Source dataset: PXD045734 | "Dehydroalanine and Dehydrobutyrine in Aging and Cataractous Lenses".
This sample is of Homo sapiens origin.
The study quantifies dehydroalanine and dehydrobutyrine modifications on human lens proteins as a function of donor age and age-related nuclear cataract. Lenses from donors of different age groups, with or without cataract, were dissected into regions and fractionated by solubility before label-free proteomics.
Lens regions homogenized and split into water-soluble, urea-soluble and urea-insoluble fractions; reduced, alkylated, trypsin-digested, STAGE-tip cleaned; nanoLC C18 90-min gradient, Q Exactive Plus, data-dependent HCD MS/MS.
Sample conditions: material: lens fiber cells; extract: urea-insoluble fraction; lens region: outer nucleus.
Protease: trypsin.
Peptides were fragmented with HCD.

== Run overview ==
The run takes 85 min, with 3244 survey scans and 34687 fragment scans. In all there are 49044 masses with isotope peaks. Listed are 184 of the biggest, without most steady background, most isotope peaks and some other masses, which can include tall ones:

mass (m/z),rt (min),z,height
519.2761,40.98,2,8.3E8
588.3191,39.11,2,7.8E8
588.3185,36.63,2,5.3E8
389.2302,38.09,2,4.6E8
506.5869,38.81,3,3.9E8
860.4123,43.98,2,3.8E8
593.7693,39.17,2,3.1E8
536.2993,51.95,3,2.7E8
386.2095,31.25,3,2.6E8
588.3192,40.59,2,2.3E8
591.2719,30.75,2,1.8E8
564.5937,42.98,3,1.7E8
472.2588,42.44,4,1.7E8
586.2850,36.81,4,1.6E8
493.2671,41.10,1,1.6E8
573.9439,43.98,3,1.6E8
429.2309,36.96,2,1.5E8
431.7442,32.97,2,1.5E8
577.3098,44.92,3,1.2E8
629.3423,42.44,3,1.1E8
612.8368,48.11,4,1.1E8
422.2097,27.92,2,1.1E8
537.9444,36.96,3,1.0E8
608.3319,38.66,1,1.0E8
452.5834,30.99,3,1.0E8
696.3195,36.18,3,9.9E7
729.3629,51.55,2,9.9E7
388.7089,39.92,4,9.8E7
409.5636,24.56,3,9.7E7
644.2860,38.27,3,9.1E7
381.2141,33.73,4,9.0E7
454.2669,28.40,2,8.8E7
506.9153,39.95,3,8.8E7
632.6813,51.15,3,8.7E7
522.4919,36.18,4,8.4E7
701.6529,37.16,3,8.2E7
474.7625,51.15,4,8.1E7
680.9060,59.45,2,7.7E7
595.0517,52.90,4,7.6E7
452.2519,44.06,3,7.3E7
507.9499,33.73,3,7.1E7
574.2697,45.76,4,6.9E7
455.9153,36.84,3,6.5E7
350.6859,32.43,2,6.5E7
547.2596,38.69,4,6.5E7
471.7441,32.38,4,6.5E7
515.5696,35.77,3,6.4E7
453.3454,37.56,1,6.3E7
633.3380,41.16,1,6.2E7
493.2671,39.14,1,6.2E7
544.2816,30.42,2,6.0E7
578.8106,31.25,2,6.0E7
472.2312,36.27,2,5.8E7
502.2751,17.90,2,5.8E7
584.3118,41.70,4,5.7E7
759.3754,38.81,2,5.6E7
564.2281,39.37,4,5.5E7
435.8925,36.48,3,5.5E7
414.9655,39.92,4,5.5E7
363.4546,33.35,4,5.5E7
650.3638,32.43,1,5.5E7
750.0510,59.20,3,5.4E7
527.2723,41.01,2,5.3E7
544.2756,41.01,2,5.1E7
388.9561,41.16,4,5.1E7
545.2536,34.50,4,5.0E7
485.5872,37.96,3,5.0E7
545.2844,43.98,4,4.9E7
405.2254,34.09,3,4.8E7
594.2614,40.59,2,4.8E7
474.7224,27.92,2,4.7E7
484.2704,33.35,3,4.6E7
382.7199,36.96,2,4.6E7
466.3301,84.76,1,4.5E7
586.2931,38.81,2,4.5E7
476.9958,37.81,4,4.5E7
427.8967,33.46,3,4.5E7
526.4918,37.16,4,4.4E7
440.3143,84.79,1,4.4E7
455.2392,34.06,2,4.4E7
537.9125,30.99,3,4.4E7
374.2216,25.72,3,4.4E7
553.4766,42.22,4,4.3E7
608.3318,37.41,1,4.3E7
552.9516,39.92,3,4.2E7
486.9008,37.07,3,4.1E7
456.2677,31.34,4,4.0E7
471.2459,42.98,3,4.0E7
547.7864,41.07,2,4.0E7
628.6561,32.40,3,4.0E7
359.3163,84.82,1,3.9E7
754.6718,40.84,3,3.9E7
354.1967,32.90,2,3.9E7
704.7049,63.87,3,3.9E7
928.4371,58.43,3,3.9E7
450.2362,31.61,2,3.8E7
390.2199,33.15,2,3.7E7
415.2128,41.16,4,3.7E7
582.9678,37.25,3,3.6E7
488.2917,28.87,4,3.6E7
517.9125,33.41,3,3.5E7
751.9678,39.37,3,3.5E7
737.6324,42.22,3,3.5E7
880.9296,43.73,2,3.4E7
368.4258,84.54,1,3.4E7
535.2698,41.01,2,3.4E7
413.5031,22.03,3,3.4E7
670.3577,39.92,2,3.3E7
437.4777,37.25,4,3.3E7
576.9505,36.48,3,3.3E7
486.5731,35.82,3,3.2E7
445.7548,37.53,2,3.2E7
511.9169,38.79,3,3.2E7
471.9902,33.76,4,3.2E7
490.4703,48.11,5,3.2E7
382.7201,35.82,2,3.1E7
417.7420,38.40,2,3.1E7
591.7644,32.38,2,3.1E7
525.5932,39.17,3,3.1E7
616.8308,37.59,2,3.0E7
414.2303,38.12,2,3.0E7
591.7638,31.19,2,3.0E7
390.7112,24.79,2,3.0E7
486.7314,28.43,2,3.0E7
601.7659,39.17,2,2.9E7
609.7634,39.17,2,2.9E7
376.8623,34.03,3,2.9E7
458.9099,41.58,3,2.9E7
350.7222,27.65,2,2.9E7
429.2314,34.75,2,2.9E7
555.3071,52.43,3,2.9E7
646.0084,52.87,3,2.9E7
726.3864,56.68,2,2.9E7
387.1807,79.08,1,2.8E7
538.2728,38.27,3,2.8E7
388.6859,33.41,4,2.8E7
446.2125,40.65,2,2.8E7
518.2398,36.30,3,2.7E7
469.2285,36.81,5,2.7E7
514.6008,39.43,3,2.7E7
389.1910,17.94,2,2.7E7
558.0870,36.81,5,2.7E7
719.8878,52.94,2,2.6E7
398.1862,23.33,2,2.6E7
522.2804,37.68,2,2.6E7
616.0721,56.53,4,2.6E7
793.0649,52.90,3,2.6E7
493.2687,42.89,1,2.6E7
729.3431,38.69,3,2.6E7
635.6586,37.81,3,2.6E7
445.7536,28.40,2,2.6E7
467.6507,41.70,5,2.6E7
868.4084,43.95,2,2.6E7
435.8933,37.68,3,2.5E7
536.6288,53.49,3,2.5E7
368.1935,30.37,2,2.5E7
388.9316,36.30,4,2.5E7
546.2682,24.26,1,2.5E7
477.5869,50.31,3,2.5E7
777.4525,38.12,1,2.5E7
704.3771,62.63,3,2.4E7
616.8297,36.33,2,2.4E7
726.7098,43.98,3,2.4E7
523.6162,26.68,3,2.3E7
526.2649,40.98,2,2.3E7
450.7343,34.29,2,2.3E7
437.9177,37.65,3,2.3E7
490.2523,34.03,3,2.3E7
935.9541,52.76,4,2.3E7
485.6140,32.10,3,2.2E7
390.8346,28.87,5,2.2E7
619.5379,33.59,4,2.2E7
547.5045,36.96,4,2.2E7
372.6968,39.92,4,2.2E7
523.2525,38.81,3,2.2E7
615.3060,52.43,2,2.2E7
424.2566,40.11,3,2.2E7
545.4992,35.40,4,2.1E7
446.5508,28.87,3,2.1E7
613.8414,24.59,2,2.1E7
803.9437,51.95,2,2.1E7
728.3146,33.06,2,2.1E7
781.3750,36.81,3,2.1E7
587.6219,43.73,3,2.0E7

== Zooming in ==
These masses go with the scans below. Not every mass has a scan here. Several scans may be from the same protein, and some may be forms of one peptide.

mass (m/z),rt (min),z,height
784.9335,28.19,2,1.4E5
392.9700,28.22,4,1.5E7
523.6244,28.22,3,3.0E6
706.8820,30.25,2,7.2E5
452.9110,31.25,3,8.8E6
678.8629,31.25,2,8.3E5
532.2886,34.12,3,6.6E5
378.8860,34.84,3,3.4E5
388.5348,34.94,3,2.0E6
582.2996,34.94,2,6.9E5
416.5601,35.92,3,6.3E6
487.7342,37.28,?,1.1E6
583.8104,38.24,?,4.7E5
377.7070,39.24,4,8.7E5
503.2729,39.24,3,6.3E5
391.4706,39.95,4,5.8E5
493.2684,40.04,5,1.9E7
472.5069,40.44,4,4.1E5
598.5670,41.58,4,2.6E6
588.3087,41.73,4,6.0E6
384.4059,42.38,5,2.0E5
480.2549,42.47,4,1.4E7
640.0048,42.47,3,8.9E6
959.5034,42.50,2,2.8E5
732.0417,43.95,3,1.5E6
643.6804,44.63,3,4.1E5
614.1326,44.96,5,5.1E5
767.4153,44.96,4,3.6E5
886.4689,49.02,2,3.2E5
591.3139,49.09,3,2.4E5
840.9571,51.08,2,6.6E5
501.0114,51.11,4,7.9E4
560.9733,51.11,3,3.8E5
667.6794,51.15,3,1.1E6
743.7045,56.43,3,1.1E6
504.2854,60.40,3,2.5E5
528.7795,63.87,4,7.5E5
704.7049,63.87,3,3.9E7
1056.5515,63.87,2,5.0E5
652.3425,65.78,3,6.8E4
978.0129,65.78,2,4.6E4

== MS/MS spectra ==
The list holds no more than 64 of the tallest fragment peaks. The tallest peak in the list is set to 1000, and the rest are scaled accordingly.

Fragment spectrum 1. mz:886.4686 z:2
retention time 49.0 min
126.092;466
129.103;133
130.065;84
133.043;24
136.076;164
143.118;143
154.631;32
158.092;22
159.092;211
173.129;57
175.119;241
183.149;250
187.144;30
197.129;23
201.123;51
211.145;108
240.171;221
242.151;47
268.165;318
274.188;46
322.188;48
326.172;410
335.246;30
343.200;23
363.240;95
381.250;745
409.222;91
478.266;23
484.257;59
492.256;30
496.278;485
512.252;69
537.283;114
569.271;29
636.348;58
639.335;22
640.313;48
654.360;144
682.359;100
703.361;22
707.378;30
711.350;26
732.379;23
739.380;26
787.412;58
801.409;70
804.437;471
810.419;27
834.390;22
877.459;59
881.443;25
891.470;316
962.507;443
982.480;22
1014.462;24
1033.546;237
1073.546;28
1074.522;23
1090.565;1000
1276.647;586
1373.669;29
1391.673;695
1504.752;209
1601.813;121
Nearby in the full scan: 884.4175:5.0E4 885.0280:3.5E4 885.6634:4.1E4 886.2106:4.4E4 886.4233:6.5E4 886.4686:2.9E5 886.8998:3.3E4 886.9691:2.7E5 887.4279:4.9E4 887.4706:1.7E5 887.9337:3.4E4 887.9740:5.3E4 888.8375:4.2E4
Best candidate: K[Acetyl]PIDWGAASPAVQSFR
Conf.: secure
Source protein: Gamma-crystallin S (CRYGS, P22914)
Labelled peaks:
175.119: y1 +R
322.188: y2 +F
409.222: y3 +S
537.283: y4 +Q
636.348: y5 +V
707.378: y6 +A
804.437: y7 +P
891.470: y8 +S
962.507: y9 +A
1033.546: y10 +A
1090.565: y11 +G
1276.647: y12 +W
1391.673: y13 +D
1504.752: y14 +I
1601.813: y15 +P
801.409: y15++
268.165: b2 +K[Acetyl]P
381.250: b3 +I
496.278: b4 +D
682.359: b5 +W
739.380: b6 +G
810.419: b7 +A
158.092: y1-NH3
787.412: y7-NH3
1073.546: y11-NH3
1373.669: y13-H2O
363.240: b3-H2O
478.266: b4-H2O
143.118: a1
240.171: a2
654.360: a5
877.459: precursor-H2O++
183.149: int PI-CO
211.145: int PI
326.172: int PID
512.252: int PIDW
569.271: int PIDWG
640.313: int PIDWGA
126.092: imm. K(ac)-NH3
159.092: imm. W

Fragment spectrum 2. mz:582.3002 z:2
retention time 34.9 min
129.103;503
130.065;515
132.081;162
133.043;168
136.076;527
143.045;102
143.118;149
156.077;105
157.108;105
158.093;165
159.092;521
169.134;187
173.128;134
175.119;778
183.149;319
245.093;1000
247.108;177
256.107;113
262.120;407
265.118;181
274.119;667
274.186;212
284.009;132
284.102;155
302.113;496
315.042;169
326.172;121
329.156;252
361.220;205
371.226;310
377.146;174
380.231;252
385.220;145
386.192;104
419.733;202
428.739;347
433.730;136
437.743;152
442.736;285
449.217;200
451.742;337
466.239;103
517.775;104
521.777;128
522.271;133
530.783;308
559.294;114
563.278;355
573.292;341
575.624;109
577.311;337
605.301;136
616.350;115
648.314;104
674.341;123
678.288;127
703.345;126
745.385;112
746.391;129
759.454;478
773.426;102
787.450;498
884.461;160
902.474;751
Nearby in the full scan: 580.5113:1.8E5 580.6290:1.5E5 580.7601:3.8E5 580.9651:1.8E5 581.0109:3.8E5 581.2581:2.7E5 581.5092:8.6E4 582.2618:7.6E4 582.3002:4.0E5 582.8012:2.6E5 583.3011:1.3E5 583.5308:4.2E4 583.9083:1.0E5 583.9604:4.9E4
Best candidate: EYRKPIDWG
Conf.: secure
Source protein: Gamma-crystallin S (CRYGS, P22914)
Labelled peaks:
262.120: y2 +WG
377.146: y3 +D
517.775: y8++
449.217: b3 +EYR
577.311: b4 +K
787.450: b6 +PI
902.474: b7 +D
451.742: b7++
385.220: b6-H2O++
884.461: b7-H2O
442.736: b7-H2O++
265.118: a2
759.454: a6
573.292: precursor-H2O++
326.172: int PID
136.076: imm. Y
159.092: imm. W

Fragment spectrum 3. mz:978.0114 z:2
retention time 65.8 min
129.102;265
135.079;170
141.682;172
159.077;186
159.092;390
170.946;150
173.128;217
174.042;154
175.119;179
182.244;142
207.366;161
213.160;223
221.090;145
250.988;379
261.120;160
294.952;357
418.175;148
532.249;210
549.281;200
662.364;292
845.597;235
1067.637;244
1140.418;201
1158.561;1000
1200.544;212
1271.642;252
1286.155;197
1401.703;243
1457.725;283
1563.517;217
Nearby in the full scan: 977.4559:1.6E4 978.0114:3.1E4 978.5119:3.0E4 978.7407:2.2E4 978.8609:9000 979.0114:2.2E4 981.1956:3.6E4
Best candidate: VLEGVWIFYE[Carbamidomethyl]LPNYR
Conf.: favoured
Source protein: Gamma-crystallin S (CRYGS, P22914), if the peptide is right
Labelled peaks:
175.119: y1 +R
549.281: y4 +PNY
662.364: y5 +L
1158.561: y8 +FYE[Carbamidomethyl]
1271.642: y9 +I
1457.725: y10 +W
213.160: b2 +VL
532.249: y4-NH3
159.092: imm. W

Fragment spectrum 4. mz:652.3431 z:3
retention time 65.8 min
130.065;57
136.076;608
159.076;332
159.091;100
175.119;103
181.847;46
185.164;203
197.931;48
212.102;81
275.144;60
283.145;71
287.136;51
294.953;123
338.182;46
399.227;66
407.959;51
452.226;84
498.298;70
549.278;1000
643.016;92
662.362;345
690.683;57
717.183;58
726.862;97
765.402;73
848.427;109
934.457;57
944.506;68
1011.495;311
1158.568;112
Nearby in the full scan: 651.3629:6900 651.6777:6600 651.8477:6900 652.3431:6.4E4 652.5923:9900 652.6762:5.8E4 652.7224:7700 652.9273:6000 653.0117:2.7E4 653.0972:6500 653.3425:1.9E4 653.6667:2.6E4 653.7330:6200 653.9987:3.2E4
Best candidate: VLEGVWIFYE[Carbamidomethyl]LPNYR
Conf.: probable
Source protein: Gamma-crystallin S (CRYGS, P22914)
Labelled peaks:
175.119: y1 +R
338.182: y2 +Y
452.226: y3 +N
549.278: y4 +P
275.144: y4++
662.362: y5 +L
848.427: y6 +E[Carbamidomethyl]
1011.495: y7 +Y
1158.568: y8 +F
399.227: b4
498.298: b5 +V
185.164: a2
212.102: int PN
136.076: imm. Y
159.091: imm. W

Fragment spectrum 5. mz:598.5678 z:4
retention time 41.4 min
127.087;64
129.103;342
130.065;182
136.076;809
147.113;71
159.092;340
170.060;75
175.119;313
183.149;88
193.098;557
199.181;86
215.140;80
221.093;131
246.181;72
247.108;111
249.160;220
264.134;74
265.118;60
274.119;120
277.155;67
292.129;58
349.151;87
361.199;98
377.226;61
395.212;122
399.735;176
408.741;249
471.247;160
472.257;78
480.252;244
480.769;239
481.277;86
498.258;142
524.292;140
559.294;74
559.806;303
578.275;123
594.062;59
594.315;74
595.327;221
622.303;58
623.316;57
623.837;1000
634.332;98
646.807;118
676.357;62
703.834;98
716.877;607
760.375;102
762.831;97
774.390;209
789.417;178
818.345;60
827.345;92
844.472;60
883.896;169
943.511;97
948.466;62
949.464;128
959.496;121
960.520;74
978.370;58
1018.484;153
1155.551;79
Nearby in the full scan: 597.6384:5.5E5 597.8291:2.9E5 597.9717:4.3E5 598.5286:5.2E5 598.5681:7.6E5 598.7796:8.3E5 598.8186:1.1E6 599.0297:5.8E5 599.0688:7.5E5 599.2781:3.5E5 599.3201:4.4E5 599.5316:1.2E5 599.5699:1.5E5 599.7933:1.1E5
Best candidate: EYRK[Carbamidomethyl]PIDWGAASPAVQSFRR
Conf.: uncertain
Alternative assignments: [Carbamidomethyl]-EYRKPIDWGAASPAVQSFRR - outside chance
Source protein: Gamma-crystallin S (CRYGS, P22914), if the peptide is right
Labelled peaks for the first candidate:
175.119: y1 +R
480.769: y8++
524.292: y9++ +S
559.806: y10++ +A
595.327: y11++ +A
623.837: y12++ +G
716.877: y13++ +W
774.390: y14++ +D
634.332: b4
844.472: b6 +PI
959.496: b7 +D
480.252: b7++
676.357: y5-NH3
943.511: y8-NH3
472.257: y8-NH3++
471.247: b7-H2O++
265.118: a2
594.062: precursor-H2O++++
136.076: imm. Y
159.092: imm. W
594.315: precursor-H2O++++ isotope

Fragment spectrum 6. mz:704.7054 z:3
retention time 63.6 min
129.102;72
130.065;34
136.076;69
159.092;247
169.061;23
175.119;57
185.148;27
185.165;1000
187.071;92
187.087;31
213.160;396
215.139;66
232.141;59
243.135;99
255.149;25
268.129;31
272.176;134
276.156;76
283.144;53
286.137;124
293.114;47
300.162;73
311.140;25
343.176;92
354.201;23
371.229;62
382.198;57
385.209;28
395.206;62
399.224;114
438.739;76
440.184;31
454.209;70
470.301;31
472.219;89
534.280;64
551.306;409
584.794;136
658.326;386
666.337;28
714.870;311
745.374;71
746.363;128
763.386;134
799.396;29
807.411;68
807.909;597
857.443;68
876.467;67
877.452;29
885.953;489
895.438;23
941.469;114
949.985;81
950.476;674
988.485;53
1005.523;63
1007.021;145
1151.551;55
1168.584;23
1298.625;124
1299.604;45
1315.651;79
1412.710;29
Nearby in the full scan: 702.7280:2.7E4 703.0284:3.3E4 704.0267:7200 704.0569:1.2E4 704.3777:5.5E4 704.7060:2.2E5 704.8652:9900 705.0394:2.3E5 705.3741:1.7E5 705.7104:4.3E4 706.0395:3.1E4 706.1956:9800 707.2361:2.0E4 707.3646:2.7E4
Compared with scan 4, this peptide measures about 157.09 Da heavier. Recurring here: that scan's b4 and y1. Moved by the same mass: that scan's y6 to 1005.523 (y8 here), y7 to 1168.584 (y9 here), y8 to 1315.651 (y10 here).
Best candidate: VLEGVWIFYELPN[Deamidated]YRGR
Conf.: secure
Source protein: Gamma-crystallin S (CRYGS, P22914)
Labelled peaks:
175.119: y1 +R
232.141: y2 +G
551.306: y4 +YR
276.156: y4++
666.337: y5 +N[Deamidated]
763.386: y6 +P
382.198: y6++
876.467: y7 +L
438.739: y7++
1005.523: y8 +E
1168.584: y9 +Y
584.794: y9++
1315.651: y10 +F
658.326: y10++
714.870: y11++ +I
807.909: y12++ +W
857.443: y13++ +V
885.953: y14++ +G
950.476: y15++ +E
1007.021: y16++ +L
213.160: b2 +VL
399.224: b4 +EG
534.280: y4-NH3
746.363: y6-NH3
988.485: y8-NH3
1151.551: y9-NH3
1298.625: y10-NH3
799.396: y12-NH3++
941.469: y15-H2O++
185.165: a2
371.229: a4
169.061: int EG-H2O
187.071: int EG
215.139: int LE-CO
243.135: int LE
283.144: int FY-CO
293.114: int YE
311.140: int FY
343.176: int GVW
440.184: int FYE
472.219: int EGVW
136.076: imm. Y
159.092: imm. W

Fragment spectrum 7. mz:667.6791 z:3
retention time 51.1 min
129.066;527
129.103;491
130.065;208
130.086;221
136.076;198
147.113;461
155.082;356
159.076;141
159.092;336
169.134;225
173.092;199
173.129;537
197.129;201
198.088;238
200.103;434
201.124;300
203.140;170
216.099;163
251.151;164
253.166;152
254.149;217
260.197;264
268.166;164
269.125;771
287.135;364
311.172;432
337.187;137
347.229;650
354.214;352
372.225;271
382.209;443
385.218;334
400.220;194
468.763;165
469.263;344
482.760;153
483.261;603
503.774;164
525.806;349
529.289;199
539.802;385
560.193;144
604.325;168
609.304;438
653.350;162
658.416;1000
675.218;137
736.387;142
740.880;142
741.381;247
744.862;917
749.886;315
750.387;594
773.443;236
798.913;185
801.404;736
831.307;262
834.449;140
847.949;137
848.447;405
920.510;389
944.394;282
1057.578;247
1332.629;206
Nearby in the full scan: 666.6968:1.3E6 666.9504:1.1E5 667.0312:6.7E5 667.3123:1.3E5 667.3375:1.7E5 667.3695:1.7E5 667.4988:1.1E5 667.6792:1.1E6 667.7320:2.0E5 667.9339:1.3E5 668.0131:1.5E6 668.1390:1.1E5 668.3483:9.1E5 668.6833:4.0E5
Best candidate: AGASIIGVN[Deamidated]C[Carbamidomethyl]HFDPTISLK
Conf.: secure
Source protein: Betaine--homocysteine S-methyltransferase 1 (BHMT, Q93088)
Labelled peaks:
147.113: y1 +K
260.197: y2 +L
347.229: y3 +S
658.416: y6 +PTI
773.443: y7 +D
920.510: y8 +F
1057.578: y9 +H
529.289: y9++
609.304: y10++ +C[Carbamidomethyl]
1332.629: y11 +N[Deamidated]
744.862: y13++ +GV
801.404: y14++ +I
129.066: b2 +AG
200.103: b3 +A
287.135: b4 +S
400.220: b5 +I
129.103: y1-H2O
130.086: y1-NH3
269.125: b4-H2O
382.209: b5-H2O
372.225: a5
159.076: int AS
173.129: int SI-CO
198.088: int GAS-H2O
201.124: int SI
216.099: int GAS
560.193: int N[Deamidated]C[Carbamidomethyl]HF

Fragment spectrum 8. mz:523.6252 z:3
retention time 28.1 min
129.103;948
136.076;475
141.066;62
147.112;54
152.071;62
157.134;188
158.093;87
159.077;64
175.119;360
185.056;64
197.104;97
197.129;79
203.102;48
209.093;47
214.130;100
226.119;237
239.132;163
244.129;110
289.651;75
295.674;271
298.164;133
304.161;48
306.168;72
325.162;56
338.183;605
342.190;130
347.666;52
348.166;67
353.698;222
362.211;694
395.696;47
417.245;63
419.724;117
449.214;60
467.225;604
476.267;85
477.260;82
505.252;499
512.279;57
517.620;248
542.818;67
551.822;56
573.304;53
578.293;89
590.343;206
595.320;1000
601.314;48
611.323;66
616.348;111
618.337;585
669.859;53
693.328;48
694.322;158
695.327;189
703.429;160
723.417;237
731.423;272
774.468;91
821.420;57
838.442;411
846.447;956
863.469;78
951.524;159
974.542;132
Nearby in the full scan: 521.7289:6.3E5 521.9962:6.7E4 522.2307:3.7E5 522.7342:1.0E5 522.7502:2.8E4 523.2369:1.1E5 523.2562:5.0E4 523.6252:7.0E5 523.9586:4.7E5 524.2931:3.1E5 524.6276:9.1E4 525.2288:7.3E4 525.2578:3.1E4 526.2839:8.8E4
Best candidate: GRQYLLDKKEYR
Conf.: secure
Source protein: Gamma-crystallin S (CRYGS, P22914)
Labelled peaks:
175.119: y1 +R
338.183: y2 +Y
467.225: y3 +E
595.320: y4 +K
298.164: y4++
723.417: y5 +K
362.211: y5++
838.442: y6 +D
419.724: y6++
951.524: y7 +L
476.267: y7++
214.130: b2 +GR
342.190: b3 +Q
505.252: b4 +Y
618.337: b5 +L
731.423: b6 +L
846.447: b7 +D
974.542: b8 +K
551.822: b9++ +K
616.348: b10++ +E
158.093: y1-NH3
449.214: y3-H2O
578.293: y4-NH3
289.651: y4-NH3++
353.698: y5-NH3++
821.420: y6-NH3
669.859: y10-NH3++
197.104: b2-NH3
325.162: b3-NH3
601.314: b5-NH3
542.818: b9-H2O++
477.260: a4
590.343: a5
703.429: a6
517.620: precursor-H2O+++
244.129: int DK
136.076: imm. Y

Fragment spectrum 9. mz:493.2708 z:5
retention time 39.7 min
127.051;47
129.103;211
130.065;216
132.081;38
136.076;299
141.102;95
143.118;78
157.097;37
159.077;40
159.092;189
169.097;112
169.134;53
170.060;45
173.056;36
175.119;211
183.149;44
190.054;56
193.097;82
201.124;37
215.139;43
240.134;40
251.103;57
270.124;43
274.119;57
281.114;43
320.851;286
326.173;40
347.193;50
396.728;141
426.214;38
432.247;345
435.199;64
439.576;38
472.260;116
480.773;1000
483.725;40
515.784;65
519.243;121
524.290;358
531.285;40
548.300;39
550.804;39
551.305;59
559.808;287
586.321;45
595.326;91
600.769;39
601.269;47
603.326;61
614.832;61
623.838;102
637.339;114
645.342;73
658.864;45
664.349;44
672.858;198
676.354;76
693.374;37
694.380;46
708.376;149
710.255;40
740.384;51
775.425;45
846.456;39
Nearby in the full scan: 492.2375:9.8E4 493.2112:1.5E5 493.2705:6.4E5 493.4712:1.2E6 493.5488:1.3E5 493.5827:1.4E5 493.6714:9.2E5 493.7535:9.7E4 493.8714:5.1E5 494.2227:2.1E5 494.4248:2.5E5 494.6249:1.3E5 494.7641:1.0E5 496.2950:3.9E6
Best candidate: KEYRKPIDWGAASPAVQSFRR
Conf.: secure
Source protein: Gamma-crystallin S (CRYGS, P22914)
Labelled peaks:
175.119: y1 +R
693.374: y5
347.193: y5++
396.728: y6++ +V
432.247: y7++ +A
480.773: y8++ +P
320.851: y8+++
524.290: y9++ +S
559.808: y10++ +A
595.326: y11++ +A
623.838: y12++ +G
515.784: b8++
637.339: b10++ +WG
672.858: b11++ +A
708.376: b12++ +A
548.300: y4-NH3
676.354: y5-NH3
775.425: y6-NH3
846.456: y7-NH3
472.260: y8-NH3++
550.804: y10-H2O++
586.321: y11-H2O++
614.832: y12-H2O++
240.134: b2-H2O
664.349: b11-NH3++
141.102: int PA-CO
159.077: int AS
169.097: int PA
326.173: int PID
136.076: imm. Y
159.092: imm. W

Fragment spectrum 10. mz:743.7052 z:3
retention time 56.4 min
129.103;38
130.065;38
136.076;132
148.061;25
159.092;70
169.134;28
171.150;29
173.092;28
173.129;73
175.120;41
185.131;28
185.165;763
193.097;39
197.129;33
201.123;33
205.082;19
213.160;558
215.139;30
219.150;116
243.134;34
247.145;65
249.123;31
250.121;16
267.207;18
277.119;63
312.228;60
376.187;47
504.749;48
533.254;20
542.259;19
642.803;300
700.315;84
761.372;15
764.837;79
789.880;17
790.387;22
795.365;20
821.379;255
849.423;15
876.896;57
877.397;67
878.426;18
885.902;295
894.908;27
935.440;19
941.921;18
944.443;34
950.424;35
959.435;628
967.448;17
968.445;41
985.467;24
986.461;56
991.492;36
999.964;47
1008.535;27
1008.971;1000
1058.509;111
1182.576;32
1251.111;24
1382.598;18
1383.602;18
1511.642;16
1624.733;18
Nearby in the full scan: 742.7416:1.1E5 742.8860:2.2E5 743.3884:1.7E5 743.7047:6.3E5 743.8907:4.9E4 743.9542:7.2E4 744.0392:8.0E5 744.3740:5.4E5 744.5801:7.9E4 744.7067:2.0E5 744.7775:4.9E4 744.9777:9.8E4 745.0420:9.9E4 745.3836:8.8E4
Best candidate: LVVEC[Carbamidomethyl]VMN[Deamidated]NVTC[Carbamidomethyl]TRIYEK
Conf.: outside chance
Alternative assignments: LVVEC[Carbamidomethyl]VMNN[Deamidated]VTC[Carbamidomethyl]TRIYEK - outside chance
Source protein: Fatty acid-binding protein 5 (FABP5, Q01469), if the peptide is right
Labelled peaks for the first candidate:
894.908: y14++
959.435: y15++ +E
1008.971: y16++ +V
1058.509: y17++ +V
213.160: b2 +LV
312.228: b3 +V
129.103: y1-H2O
130.065: y2-NH3++
885.902: y14-H2O++
950.424: y15-H2O++
999.964: y16-H2O++
968.445: b16-H2O++
185.165: a2
173.129: int VT-CO
201.123: int VT
136.076: imm. Y

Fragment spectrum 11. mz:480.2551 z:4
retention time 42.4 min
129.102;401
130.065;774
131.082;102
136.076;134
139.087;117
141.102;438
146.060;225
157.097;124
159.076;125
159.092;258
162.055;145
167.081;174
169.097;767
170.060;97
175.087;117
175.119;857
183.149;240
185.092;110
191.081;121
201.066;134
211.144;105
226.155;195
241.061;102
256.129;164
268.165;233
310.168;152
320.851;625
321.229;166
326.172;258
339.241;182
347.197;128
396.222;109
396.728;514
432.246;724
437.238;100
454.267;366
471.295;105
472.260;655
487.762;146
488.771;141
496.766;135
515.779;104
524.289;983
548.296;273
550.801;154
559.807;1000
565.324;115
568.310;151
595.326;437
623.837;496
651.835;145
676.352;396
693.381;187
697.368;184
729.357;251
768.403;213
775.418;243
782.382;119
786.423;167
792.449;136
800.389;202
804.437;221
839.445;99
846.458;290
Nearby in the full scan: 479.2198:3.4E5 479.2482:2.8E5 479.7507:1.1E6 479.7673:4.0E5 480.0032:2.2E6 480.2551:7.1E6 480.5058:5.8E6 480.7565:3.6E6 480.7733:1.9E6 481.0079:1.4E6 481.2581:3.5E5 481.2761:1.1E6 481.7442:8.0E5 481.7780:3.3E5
Against scan 9, the neutral mass is about 544.33 Da lighter. Shared peaks include scan 9's y5++, y6++, y7++, y8+++, y9++, y10++, y11++ and y12++.
Best candidate: KPIDW[Dioxidation]GAASPAVQSFRR
Conf.: probable
Source protein: Gamma-crystallin S (CRYGS, P22914)
Labelled peaks:
175.119: y1 +R
565.324: y4 +SFR
693.381: y5 +Q
347.197: y5++
792.449: y6 +V
396.728: y6++
432.246: y7++ +A
320.851: y8+++ +P
524.289: y9++ +S
559.807: y10++ +A
595.326: y11++ +A
623.837: y12++ +G
226.155: b2 +KP
339.241: b3 +I
454.267: b4 +D
729.357: b6 +W[Dioxidation]G
800.389: b7 +A
548.296: y4-NH3
676.352: y5-NH3
775.418: y6-NH3
846.458: y7-NH3
472.260: y8-NH3++
515.779: y9-NH3++
550.801: y10-H2O++
321.229: b3-H2O
437.238: b4-NH3
782.382: b7-H2O
131.082: int AS-CO
141.102: int PA-CO
157.097: int SP-CO
159.076: int AS
167.081: int SP-H2O
169.097: int PA
183.149: int PI-CO
185.092: int SP
211.144: int PI
256.129: int ASP
268.165: int PAV
326.172: int PID
396.222: int PAVQ
159.092: imm. W

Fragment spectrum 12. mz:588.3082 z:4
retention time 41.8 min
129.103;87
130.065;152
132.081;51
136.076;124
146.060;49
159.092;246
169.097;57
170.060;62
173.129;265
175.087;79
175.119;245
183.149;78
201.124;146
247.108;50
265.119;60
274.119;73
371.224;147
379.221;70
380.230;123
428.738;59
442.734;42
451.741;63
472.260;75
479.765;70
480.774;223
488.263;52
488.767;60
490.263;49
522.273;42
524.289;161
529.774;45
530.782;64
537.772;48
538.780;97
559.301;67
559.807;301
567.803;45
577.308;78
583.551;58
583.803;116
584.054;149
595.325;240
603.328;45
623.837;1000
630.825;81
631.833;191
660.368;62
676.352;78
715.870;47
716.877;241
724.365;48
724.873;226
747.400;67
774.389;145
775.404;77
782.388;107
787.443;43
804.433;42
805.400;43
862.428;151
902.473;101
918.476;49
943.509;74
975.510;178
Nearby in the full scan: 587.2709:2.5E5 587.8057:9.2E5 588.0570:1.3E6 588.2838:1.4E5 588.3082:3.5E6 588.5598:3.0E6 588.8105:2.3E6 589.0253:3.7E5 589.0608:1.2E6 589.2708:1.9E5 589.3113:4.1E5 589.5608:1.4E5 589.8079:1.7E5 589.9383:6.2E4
Best candidate: unknown

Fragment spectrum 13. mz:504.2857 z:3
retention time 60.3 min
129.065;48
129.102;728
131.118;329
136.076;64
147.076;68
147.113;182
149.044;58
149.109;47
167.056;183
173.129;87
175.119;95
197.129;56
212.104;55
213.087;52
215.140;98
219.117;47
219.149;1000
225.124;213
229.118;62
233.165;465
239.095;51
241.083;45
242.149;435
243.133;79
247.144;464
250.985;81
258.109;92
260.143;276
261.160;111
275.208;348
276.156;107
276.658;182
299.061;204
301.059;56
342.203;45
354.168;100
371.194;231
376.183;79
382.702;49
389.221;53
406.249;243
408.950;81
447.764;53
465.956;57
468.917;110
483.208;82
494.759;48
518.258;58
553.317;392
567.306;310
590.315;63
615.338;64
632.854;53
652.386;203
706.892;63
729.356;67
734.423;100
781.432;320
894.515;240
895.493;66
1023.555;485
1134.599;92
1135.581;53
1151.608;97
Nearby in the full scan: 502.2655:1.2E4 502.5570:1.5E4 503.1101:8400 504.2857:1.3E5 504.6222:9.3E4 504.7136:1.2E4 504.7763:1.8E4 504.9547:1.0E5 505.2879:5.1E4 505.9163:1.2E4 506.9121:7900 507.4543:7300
Best candidate: VFLQQ[Deamidated]LEVFMKK
Conf.: secure
Source protein: Betaine--homocysteine S-methyltransferase 1 (BHMT, Q93088)
Labelled peaks:
147.113: y1 +K
275.208: y2 +K
406.249: y3 +M
553.317: y4 +F
652.386: y5 +V
781.432: y6 +E
894.515: y7 +L
447.764: y7++
1023.555: y8 +Q[Deamidated]
1151.608: y9 +Q
632.854: y10++ +L
247.144: b2 +VF
129.102: y1-H2O
389.221: y3-NH3
382.702: y6-NH3++
567.306: y9-H2O++
219.149: a2
215.140: int Q[Deamidated]L-CO
229.118: int EV
233.165: int FL-CO
242.149: int LQ
243.133: int Q[Deamidated]L
258.109: int QQ[Deamidated]
260.143: int MK
261.160: int FL
342.203: int LEV
371.194: int LQQ[Deamidated]
518.258: int FLQQ[Deamidated]

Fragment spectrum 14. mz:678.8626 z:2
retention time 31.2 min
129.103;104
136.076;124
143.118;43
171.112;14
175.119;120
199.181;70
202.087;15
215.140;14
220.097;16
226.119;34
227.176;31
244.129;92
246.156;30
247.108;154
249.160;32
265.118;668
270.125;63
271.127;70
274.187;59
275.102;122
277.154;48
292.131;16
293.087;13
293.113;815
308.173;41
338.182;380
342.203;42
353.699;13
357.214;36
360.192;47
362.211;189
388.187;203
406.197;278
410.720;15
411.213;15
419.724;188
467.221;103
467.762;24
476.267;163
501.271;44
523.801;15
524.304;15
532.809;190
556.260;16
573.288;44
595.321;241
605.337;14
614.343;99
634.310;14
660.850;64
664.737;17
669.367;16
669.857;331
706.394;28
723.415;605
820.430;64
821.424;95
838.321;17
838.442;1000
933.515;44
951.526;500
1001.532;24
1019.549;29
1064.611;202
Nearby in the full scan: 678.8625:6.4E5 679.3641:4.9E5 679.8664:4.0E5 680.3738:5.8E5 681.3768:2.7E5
Compared with scan 8, the neutral mass is about 212.14 Da lighter. Recurring here: that scan's y3, y4, y5, y5++, y6, y6++, y7 and y7++. Shifted by that mass: scan 8's b4 to 293.113 (b2 here), b5 to 406.197 (b3 here), b7 to 634.310 (b5 here).
Best candidate: Q[Deamidated]YLLDKKEYR
Conf.: secure
Source protein: Gamma-crystallin S (CRYGS, P22914)
Labelled peaks:
175.119: y1 +R
338.182: y2 +Y
467.221: y3 +E
595.321: y4 +K
723.415: y5 +K
362.211: y5++
838.442: y6 +D
419.724: y6++
951.526: y7 +L
476.267: y7++
1064.611: y8 +L
532.809: y8++
614.343: y9++ +Y
293.113: b2 +Q[Deamidated]Y
406.197: b3 +L
634.310: b5 +LD
1019.549: b8 +KKE
706.394: y5-NH3
353.699: y5-NH3++
820.430: y6-H2O
410.720: y6-H2O++
411.213: y6-NH3++
933.515: y7-H2O
523.801: y8-H2O++
605.337: y9-H2O++
275.102: b2-H2O
388.187: b3-H2O
501.271: b4-H2O
1001.532: b8-H2O
265.118: a2
669.857: precursor-H2O++
199.181: int LL-CO
227.176: int LL
244.129: int DK
249.160: int YL-CO
277.154: int YL
342.203: int LLD
357.214: int LDK
136.076: imm. Y
524.304: y8-H2O++ isotope

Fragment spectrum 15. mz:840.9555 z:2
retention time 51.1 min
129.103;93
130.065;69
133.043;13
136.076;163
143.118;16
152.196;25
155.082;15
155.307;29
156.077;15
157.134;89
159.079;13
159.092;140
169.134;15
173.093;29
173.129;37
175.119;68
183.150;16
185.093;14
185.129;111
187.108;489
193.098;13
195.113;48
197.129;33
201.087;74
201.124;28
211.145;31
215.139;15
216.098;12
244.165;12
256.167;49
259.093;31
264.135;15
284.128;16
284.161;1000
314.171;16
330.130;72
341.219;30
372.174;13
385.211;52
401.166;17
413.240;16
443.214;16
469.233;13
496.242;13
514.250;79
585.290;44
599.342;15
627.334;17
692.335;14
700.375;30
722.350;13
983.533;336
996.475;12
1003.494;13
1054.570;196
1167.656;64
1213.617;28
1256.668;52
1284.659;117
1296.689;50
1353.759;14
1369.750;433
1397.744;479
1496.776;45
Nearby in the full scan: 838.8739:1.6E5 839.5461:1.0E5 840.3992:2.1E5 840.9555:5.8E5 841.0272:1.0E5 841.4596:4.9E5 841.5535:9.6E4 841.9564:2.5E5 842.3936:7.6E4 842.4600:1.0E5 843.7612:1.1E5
Best candidate: AIAEELAPERGFLPPA
Conf.: secure
Source protein: Betaine--homocysteine S-methyltransferase 1 (BHMT, Q93088) (or a close relative)
Labelled peaks:
187.108: y2 +PA
284.161: y3 +P
983.533: y9
1054.570: y10 +A
1167.656: y11 +L
1296.689: y12 +E
1496.776: y14 +AE
185.129: b2 +AI
256.167: b3 +A
385.211: b4 +E
514.250: b5 +E
627.334: b6 +L
1284.659: b12
1397.744: b13 +L
496.242: b5-H2O
157.134: a2
599.342: a6
1256.668: a12
1369.750: a13
173.093: int AE-CO
183.150: int LP-CO
195.113: int PP
201.087: int AE
211.145: int LP
259.093: int EE
314.171: int IAE
330.130: int AEE
372.174: int EEL
443.214: int IAEE
700.375: int PERGFL

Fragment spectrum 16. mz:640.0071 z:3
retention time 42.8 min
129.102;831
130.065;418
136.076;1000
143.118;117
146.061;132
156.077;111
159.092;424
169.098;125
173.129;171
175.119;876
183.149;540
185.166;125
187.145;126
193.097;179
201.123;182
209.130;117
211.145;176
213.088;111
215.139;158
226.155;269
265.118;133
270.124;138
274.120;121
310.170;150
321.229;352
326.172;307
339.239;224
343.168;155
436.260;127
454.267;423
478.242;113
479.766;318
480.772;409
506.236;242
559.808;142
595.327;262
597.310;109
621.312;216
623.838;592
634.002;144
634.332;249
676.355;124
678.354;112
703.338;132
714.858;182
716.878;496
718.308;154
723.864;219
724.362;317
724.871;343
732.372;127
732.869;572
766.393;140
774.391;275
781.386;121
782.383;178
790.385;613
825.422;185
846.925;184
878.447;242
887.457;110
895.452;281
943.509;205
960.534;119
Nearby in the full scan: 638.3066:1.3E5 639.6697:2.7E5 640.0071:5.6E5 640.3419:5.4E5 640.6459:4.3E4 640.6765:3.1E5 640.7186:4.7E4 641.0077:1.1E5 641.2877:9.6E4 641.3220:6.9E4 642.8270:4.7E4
Same neutral mass as scan 11, at another charge and at about the same time. Recurring here: that scan's b2, b3, b4, y1, y10++, y11++ and y12++.
Best candidate: KPIDW[Dioxidation]GAASPAVQSFRR
Conf.: probable
Source protein: Gamma-crystallin S (CRYGS, P22914)
Labelled peaks:
175.119: y1 +R
960.534: y8
480.772: y8++
559.808: y10++ +AS
595.327: y11++ +A
623.838: y12++ +G
732.869: y13++ +W[Dioxidation]
790.385: y14++ +D
846.925: y15++ +I
895.452: y16++ +P
226.155: b2 +KP
339.239: b3 +I
454.267: b4 +D
676.355: y5-NH3
943.509: y8-NH3
723.864: y13-H2O++
724.362: y13-NH3++
781.386: y14-H2O++
209.130: b2-NH3
321.229: b3-H2O
436.260: b4-H2O
782.383: b7-H2O
634.002: precursor-H2O+++
634.332: precursor-NH3+++
169.098: int PA
183.149: int PI-CO
211.145: int PI
326.172: int PID
159.092: imm. W

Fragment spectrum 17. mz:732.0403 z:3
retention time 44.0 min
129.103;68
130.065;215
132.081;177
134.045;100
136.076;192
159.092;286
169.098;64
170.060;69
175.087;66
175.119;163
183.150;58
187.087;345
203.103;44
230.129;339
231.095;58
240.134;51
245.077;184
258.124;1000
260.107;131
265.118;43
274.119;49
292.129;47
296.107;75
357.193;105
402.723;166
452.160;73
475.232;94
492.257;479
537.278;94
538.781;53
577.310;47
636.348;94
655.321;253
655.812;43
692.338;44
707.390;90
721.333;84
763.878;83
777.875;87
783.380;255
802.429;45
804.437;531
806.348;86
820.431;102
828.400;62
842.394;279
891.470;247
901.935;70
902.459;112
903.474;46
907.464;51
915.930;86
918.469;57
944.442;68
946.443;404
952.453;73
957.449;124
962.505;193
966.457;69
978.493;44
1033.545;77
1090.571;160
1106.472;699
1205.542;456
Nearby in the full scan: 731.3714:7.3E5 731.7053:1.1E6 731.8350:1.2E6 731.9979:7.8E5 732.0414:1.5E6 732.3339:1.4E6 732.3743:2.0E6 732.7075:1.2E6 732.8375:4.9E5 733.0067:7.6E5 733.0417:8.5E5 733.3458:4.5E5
Compared with scan 1, this peptide measures about 422.18 Da heavier. Recurring here: scan 1's y4, y5, y6, y7, y8, y9, y10 and y11. Moved by the same mass: that scan's b4 to 918.469 (b7 here).
Best candidate: EYRKP[Oxidation]IDWGAASPAVQSFR
Conf.: uncertain
Alternative assignments: EYRKPIDW[Oxidation]GAASPAVQSFR - outside chance
Source protein: Gamma-crystallin S (CRYGS, P22914), if the peptide is right
Labelled peaks for the first candidate:
175.119: y1 +R
537.278: y4 +QSF
636.348: y5 +V
707.390: y6 +A
804.437: y7 +P
402.723: y7++
891.470: y8 +S
962.505: y9 +A
1033.545: y10 +A
1090.571: y11 +G
577.310: b4
918.469: b7 +P[Oxidation]ID
265.118: a2
136.076: imm. Y
159.092: imm. W

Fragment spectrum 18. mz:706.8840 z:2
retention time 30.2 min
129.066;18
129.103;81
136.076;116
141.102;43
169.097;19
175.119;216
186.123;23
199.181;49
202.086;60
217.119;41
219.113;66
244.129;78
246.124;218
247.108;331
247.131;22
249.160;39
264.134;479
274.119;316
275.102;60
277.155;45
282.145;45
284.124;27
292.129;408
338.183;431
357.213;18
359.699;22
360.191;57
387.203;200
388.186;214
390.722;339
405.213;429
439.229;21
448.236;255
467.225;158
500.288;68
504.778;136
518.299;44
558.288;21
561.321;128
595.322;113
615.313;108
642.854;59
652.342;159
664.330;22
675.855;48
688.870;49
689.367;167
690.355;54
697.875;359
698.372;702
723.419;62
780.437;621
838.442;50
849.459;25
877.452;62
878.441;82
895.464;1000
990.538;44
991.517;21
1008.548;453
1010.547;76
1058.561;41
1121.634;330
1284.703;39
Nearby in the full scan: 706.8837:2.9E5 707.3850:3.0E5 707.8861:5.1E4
Against scan 14, the neutral mass is about 56.04 Da heavier. Shared peaks include scan 14's y1, y2 and y3.
Best candidate: QYLLDKK[Carbamidomethyl]EYR
Conf.: uncertain
Alternative assignments: QYLLDK[Carbamidomethyl]KEYR - outside chance
Source protein: Gamma-crystallin S (CRYGS, P22914), if the peptide is right
Labelled peaks for the first candidate:
175.119: y1 +R
338.183: y2 +Y
467.225: y3 +E
652.342: y4 +K[Carbamidomethyl]
780.437: y5 +K
390.722: y5++
895.464: y6 +D
448.236: y6++
1008.548: y7 +L
504.778: y7++
1121.634: y8 +L
561.321: y8++
1284.703: y9 +Y
642.854: y9++
292.129: b2 +QY
405.213: b3 +L
518.299: b4 +L
877.452: y6-H2O
878.441: y6-NH3
439.229: y6-H2O++
990.538: y7-H2O
991.517: y7-NH3
274.119: b2-H2O
275.102: b2-NH3
387.203: b3-H2O
388.186: b3-NH3
500.288: b4-H2O
615.313: b5-H2O
1058.561: b8-NH3
264.134: a2
697.875: precursor-H2O++
698.372: precursor-NH3++
244.129: int DK
249.160: int YL-CO
277.155: int YL
357.213: int LDK
558.288: int DKK[Carbamidomethyl]E
136.076: imm. Y

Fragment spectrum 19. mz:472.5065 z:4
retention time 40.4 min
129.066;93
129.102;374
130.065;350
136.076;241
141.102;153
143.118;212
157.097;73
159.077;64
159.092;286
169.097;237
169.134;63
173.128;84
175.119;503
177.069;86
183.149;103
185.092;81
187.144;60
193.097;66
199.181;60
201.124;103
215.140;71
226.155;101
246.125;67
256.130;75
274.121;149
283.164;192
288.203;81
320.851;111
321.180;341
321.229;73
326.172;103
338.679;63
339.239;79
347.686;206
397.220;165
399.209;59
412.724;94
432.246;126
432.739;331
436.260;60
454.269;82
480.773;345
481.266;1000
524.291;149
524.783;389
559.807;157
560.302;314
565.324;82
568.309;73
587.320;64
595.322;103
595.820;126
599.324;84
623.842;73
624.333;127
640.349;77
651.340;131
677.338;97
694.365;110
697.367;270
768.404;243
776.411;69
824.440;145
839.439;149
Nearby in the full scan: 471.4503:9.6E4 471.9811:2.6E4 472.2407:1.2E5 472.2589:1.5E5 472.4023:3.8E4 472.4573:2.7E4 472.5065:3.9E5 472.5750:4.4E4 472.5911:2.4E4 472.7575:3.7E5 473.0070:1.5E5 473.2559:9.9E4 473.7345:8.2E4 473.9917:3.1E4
Against scan 11, the neutral mass is about 30.99 Da lighter. Recurring here: scan 11's b2, b3, b4, y1 and y4.
Best candidate: KPIDWGAASPAVQ[Deamidated]SFRR
Conf.: secure
Source protein: Gamma-crystallin S (CRYGS, P22914)
Labelled peaks:
175.119: y1 +R
565.324: y4 +SFR
283.164: y4++
694.365: y5 +Q[Deamidated]
347.686: y5++
397.220: y6++ +V
432.739: y7++ +A
481.266: y8++ +P
321.180: y8+++
524.783: y9++ +S
560.302: y10++ +A
595.820: y11++ +A
624.333: y12++ +G
226.155: b2 +KP
339.239: b3 +I
454.269: b4 +D
640.349: b5 +W
697.367: b6 +G
768.404: b7 +A
839.439: b8 +A
677.338: y5-NH3
338.679: y5-H2O++
776.411: y6-NH3
321.229: b3-H2O
436.260: b4-H2O
129.066: int GA
141.102: int PA-CO
157.097: int SP-CO
159.077: int AS
169.097: int PA
185.092: int SP
256.130: int ASP
326.172: int PID
159.092: imm. W

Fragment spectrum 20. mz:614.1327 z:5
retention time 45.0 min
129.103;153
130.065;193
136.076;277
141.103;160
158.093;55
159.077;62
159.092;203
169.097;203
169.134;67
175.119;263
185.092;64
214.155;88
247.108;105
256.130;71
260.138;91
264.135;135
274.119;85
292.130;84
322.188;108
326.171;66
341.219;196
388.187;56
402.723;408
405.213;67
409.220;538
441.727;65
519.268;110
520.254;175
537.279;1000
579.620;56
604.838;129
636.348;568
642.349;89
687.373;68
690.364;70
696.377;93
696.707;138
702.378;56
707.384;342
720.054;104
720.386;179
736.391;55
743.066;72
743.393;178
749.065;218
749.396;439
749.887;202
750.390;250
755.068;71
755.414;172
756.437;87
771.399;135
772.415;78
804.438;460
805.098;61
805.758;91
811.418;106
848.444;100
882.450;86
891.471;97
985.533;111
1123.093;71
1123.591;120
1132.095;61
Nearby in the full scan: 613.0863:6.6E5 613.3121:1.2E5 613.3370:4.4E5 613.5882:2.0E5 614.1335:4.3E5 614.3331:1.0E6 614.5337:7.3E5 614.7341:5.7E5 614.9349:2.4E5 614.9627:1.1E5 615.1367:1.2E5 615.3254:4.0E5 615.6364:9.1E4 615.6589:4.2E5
Against scan 1, the neutral mass is about 1294.70 Da heavier. Recurring here: that scan's y1, y2, y3, y4, y5, y6, y7 and y8.
Best candidate: QYLLDKKEYRKPIDWGAASPAVQSFR
Conf.: probable
Source protein: Gamma-crystallin S (CRYGS, P22914)
Labelled peaks:
175.119: y1 +R
322.188: y2 +F
409.220: y3 +S
537.279: y4 +Q
636.348: y5 +V
707.384: y6 +A
804.438: y7 +P
402.723: y7++
891.471: y8 +S
292.130: b2 +QY
405.213: b3 +L
702.378: b17+++
1132.095: b19++ +AS
755.068: b19+++
158.093: y1-NH3
519.268: y4-H2O
520.254: y4-NH3
260.138: y4-H2O++
690.364: y6-NH3
274.119: b2-H2O
388.187: b3-NH3
1123.093: b19-H2O++
1123.591: b19-NH3++
264.135: a2
141.103: int PA-CO
159.077: int AS
169.097: int PA
185.092: int SP
256.130: int ASP
326.171: int PID
136.076: imm. Y
159.092: imm. W

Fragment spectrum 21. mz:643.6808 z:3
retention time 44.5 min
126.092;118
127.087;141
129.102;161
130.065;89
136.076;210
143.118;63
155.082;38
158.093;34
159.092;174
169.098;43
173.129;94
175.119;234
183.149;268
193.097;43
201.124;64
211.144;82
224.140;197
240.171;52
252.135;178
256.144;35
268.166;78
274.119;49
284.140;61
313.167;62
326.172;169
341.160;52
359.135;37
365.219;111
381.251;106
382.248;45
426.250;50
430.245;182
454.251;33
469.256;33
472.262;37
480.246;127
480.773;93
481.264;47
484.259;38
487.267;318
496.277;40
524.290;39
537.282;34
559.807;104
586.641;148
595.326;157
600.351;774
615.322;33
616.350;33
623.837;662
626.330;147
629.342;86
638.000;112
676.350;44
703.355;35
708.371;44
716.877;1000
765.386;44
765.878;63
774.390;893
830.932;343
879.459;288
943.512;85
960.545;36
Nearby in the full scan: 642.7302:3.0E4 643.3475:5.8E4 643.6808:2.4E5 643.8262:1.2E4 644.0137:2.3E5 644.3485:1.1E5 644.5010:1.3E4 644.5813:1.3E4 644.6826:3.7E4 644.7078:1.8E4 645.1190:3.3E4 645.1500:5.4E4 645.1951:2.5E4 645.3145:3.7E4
Relative to scan 16, the neutral mass is about 11.02 Da heavier. The peaks in common include that scan's y1, y8, y8++, y10++, y11++ and y12++.
Best candidate: K[Carbamyl]PIDWGAASPAVQSFRR
Conf.: favoured
Alternative assignments: [Carbamyl]-KPIDWGAASPAVQSFRR - outside chance
Source protein: Gamma-crystallin S (CRYGS, P22914)
Labelled peaks for the first candidate:
175.119: y1 +R
960.545: y8
480.773: y8++
524.290: y9++ +S
559.807: y10++ +A
595.326: y11++ +A
623.837: y12++ +G
716.877: y13++ +W
774.390: y14++ +D
830.932: y15++ +I
879.459: y16++ +P
586.641: y16+++
382.248: b3 +K[Carbamyl]PI
158.093: y1-NH3
676.350: y5-NH3
943.512: y8-NH3
472.262: y8-NH3++
615.322: y12-NH3++
765.386: y14-H2O++
765.878: y14-NH3++
252.135: b2-NH3
365.219: b3-NH3
480.246: b4-NH3
638.000: precursor-NH3+++
169.098: int PA
183.149: int PI-CO
211.144: int PI
268.166: int PAV
326.172: int PID
359.135: int DWG
159.092: imm. W

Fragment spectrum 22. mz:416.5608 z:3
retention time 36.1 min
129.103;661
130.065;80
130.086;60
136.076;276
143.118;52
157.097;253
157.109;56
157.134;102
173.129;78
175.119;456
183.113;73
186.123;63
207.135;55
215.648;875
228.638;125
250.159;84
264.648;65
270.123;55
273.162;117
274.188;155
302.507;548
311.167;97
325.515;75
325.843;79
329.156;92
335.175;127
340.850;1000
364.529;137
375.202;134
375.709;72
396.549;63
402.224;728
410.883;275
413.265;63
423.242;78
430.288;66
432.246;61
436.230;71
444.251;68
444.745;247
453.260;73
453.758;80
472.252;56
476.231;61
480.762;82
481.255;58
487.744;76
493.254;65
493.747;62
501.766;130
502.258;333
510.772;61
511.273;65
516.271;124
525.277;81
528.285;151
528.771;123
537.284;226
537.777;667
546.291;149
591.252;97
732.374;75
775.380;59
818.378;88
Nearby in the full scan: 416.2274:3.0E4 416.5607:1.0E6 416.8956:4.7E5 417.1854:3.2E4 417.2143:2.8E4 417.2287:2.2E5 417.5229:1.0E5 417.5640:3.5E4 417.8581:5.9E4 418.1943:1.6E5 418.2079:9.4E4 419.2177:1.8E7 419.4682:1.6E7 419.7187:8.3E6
Best candidate: no confident match

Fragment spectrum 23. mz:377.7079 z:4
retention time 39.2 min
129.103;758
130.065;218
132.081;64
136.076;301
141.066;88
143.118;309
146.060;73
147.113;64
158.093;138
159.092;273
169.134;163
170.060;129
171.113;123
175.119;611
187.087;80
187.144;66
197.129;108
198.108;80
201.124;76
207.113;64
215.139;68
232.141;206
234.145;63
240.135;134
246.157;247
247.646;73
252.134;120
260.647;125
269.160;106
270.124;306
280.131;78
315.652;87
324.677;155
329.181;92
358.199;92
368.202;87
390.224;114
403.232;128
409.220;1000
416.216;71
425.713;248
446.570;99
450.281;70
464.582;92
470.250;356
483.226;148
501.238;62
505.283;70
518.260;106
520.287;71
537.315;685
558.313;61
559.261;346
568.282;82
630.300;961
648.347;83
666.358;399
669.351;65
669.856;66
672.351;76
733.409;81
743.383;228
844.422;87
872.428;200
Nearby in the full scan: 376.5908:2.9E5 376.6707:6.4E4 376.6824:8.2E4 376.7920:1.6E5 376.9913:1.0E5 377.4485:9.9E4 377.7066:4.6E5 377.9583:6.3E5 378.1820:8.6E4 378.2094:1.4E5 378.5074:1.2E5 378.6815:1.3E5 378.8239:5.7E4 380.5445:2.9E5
Best candidate: VATRWDIQ[Deamidated]KYAR
Conf.: secure
Source protein: Betaine--homocysteine S-methyltransferase 1 (BHMT, Q93088) (or a close relative)
Labelled peaks:
175.119: y1 +R
246.157: y2 +A
409.220: y3 +Y
537.315: y4 +K
269.160: y4++
666.358: y5 +Q[Deamidated]
390.224: y6++ +I
669.351: y10++
446.570: y10+++
470.250: y11+++ +A
171.113: b2 +VA
158.093: y1-NH3
520.287: y4-NH3
260.647: y4-NH3++
143.118: a2
559.261: int TRWD
136.076: imm. Y
159.092: imm. W
669.856: y10++ isotope

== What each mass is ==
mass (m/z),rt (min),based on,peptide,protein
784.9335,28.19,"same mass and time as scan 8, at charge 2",GRQYLLDKKEYR,CRYGS
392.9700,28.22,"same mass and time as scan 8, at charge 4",GRQYLLDKKEYR,CRYGS
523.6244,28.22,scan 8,GRQYLLDKKEYR,CRYGS
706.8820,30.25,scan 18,QYLLDKK[Carbamidomethyl]EYR (uncertain),"CRYGS, if the peptide is right"
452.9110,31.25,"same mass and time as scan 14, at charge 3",Q[Deamidated]YLLDKKEYR,CRYGS
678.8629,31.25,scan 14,Q[Deamidated]YLLDKKEYR,CRYGS
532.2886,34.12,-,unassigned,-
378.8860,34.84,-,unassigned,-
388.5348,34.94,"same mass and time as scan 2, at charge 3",EYRKPIDWG,CRYGS
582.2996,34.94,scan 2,EYRKPIDWG,CRYGS
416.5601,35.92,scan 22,unassigned,-
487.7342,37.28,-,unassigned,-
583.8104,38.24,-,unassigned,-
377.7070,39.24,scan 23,VATRWDIQ[Deamidated]KYAR,BHMT (or a close relative)
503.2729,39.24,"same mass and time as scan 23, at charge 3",VATRWDIQ[Deamidated]KYAR,BHMT (or a close relative)
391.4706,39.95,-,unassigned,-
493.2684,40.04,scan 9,KEYRKPIDWGAASPAVQSFRR,CRYGS
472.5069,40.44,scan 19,KPIDWGAASPAVQ[Deamidated]SFRR,CRYGS
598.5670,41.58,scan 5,EYRK[Carbamidomethyl]PIDWGAASPAVQSFRR (uncertain),"CRYGS, if the peptide is right"
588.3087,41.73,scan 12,unassigned,-
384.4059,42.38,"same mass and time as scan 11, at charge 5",KPIDW[Dioxidation]GAASPAVQSFRR,CRYGS
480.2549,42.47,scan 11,KPIDW[Dioxidation]GAASPAVQSFRR,CRYGS
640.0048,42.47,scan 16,KPIDW[Dioxidation]GAASPAVQSFRR,CRYGS
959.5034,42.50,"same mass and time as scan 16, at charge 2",KPIDW[Dioxidation]GAASPAVQSFRR,CRYGS
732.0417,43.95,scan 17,EYRKP[Oxidation]IDWGAASPAVQSFR (uncertain),"CRYGS, if the peptide is right"
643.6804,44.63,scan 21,K[Carbamyl]PIDWGAASPAVQSFRR (site uncertain),CRYGS
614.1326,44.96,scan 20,QYLLDKKEYRKPIDWGAASPAVQSFR,CRYGS
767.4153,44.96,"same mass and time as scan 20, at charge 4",QYLLDKKEYRKPIDWGAASPAVQSFR,CRYGS
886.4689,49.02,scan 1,K[Acetyl]PIDWGAASPAVQSFR,CRYGS
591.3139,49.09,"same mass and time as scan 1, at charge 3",K[Acetyl]PIDWGAASPAVQSFR,CRYGS
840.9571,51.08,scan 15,AIAEELAPERGFLPPA,BHMT (or a close relative)
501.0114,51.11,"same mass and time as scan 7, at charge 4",AGASIIGVN[Deamidated]C[Carbamidomethyl]HFDPTISLK,BHMT
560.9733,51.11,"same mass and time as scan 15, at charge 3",AIAEELAPERGFLPPA,BHMT (or a close relative)
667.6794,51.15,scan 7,AGASIIGVN[Deamidated]C[Carbamidomethyl]HFDPTISLK,BHMT
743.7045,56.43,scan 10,LVVEC[Carbamidomethyl]VMN[Deamidated]NVTC[Carbamidomethyl]TRIYEK (only a guess),"FABP5, if the peptide is right"
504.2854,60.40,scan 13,VFLQQ[Deamidated]LEVFMKK,BHMT
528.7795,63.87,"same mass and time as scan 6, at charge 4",VLEGVWIFYELPN[Deamidated]YRGR,CRYGS
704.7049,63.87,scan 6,VLEGVWIFYELPN[Deamidated]YRGR,CRYGS
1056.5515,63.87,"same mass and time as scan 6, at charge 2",VLEGVWIFYELPN[Deamidated]YRGR,CRYGS
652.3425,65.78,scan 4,VLEGVWIFYE[Carbamidomethyl]LPNYR,CRYGS
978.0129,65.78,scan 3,VLEGVWIFYE[Carbamidomethyl]LPNYR (uncertain),"CRYGS, if the peptide is right"

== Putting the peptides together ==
- Scans 1, 2, 4, 6, 8, 9, 11, 14, 16, 19, 20 and 21: 9 peptides of Gamma-crystallin S (CRYGS, P22914). These scans cover residues 132-175 of its 178 residues. Scans 3, 5, 17 and 18 may belong here too.
- Scans 7, 13, 15 and 23: 4 peptides of Betaine--homocysteine S-methyltransferase 1 (BHMT, Q93088). These scans cover residues 140-151, 208-226, 275-286 and 309-324 of its 406 residues. 2 of the peptides could also come from a close relative.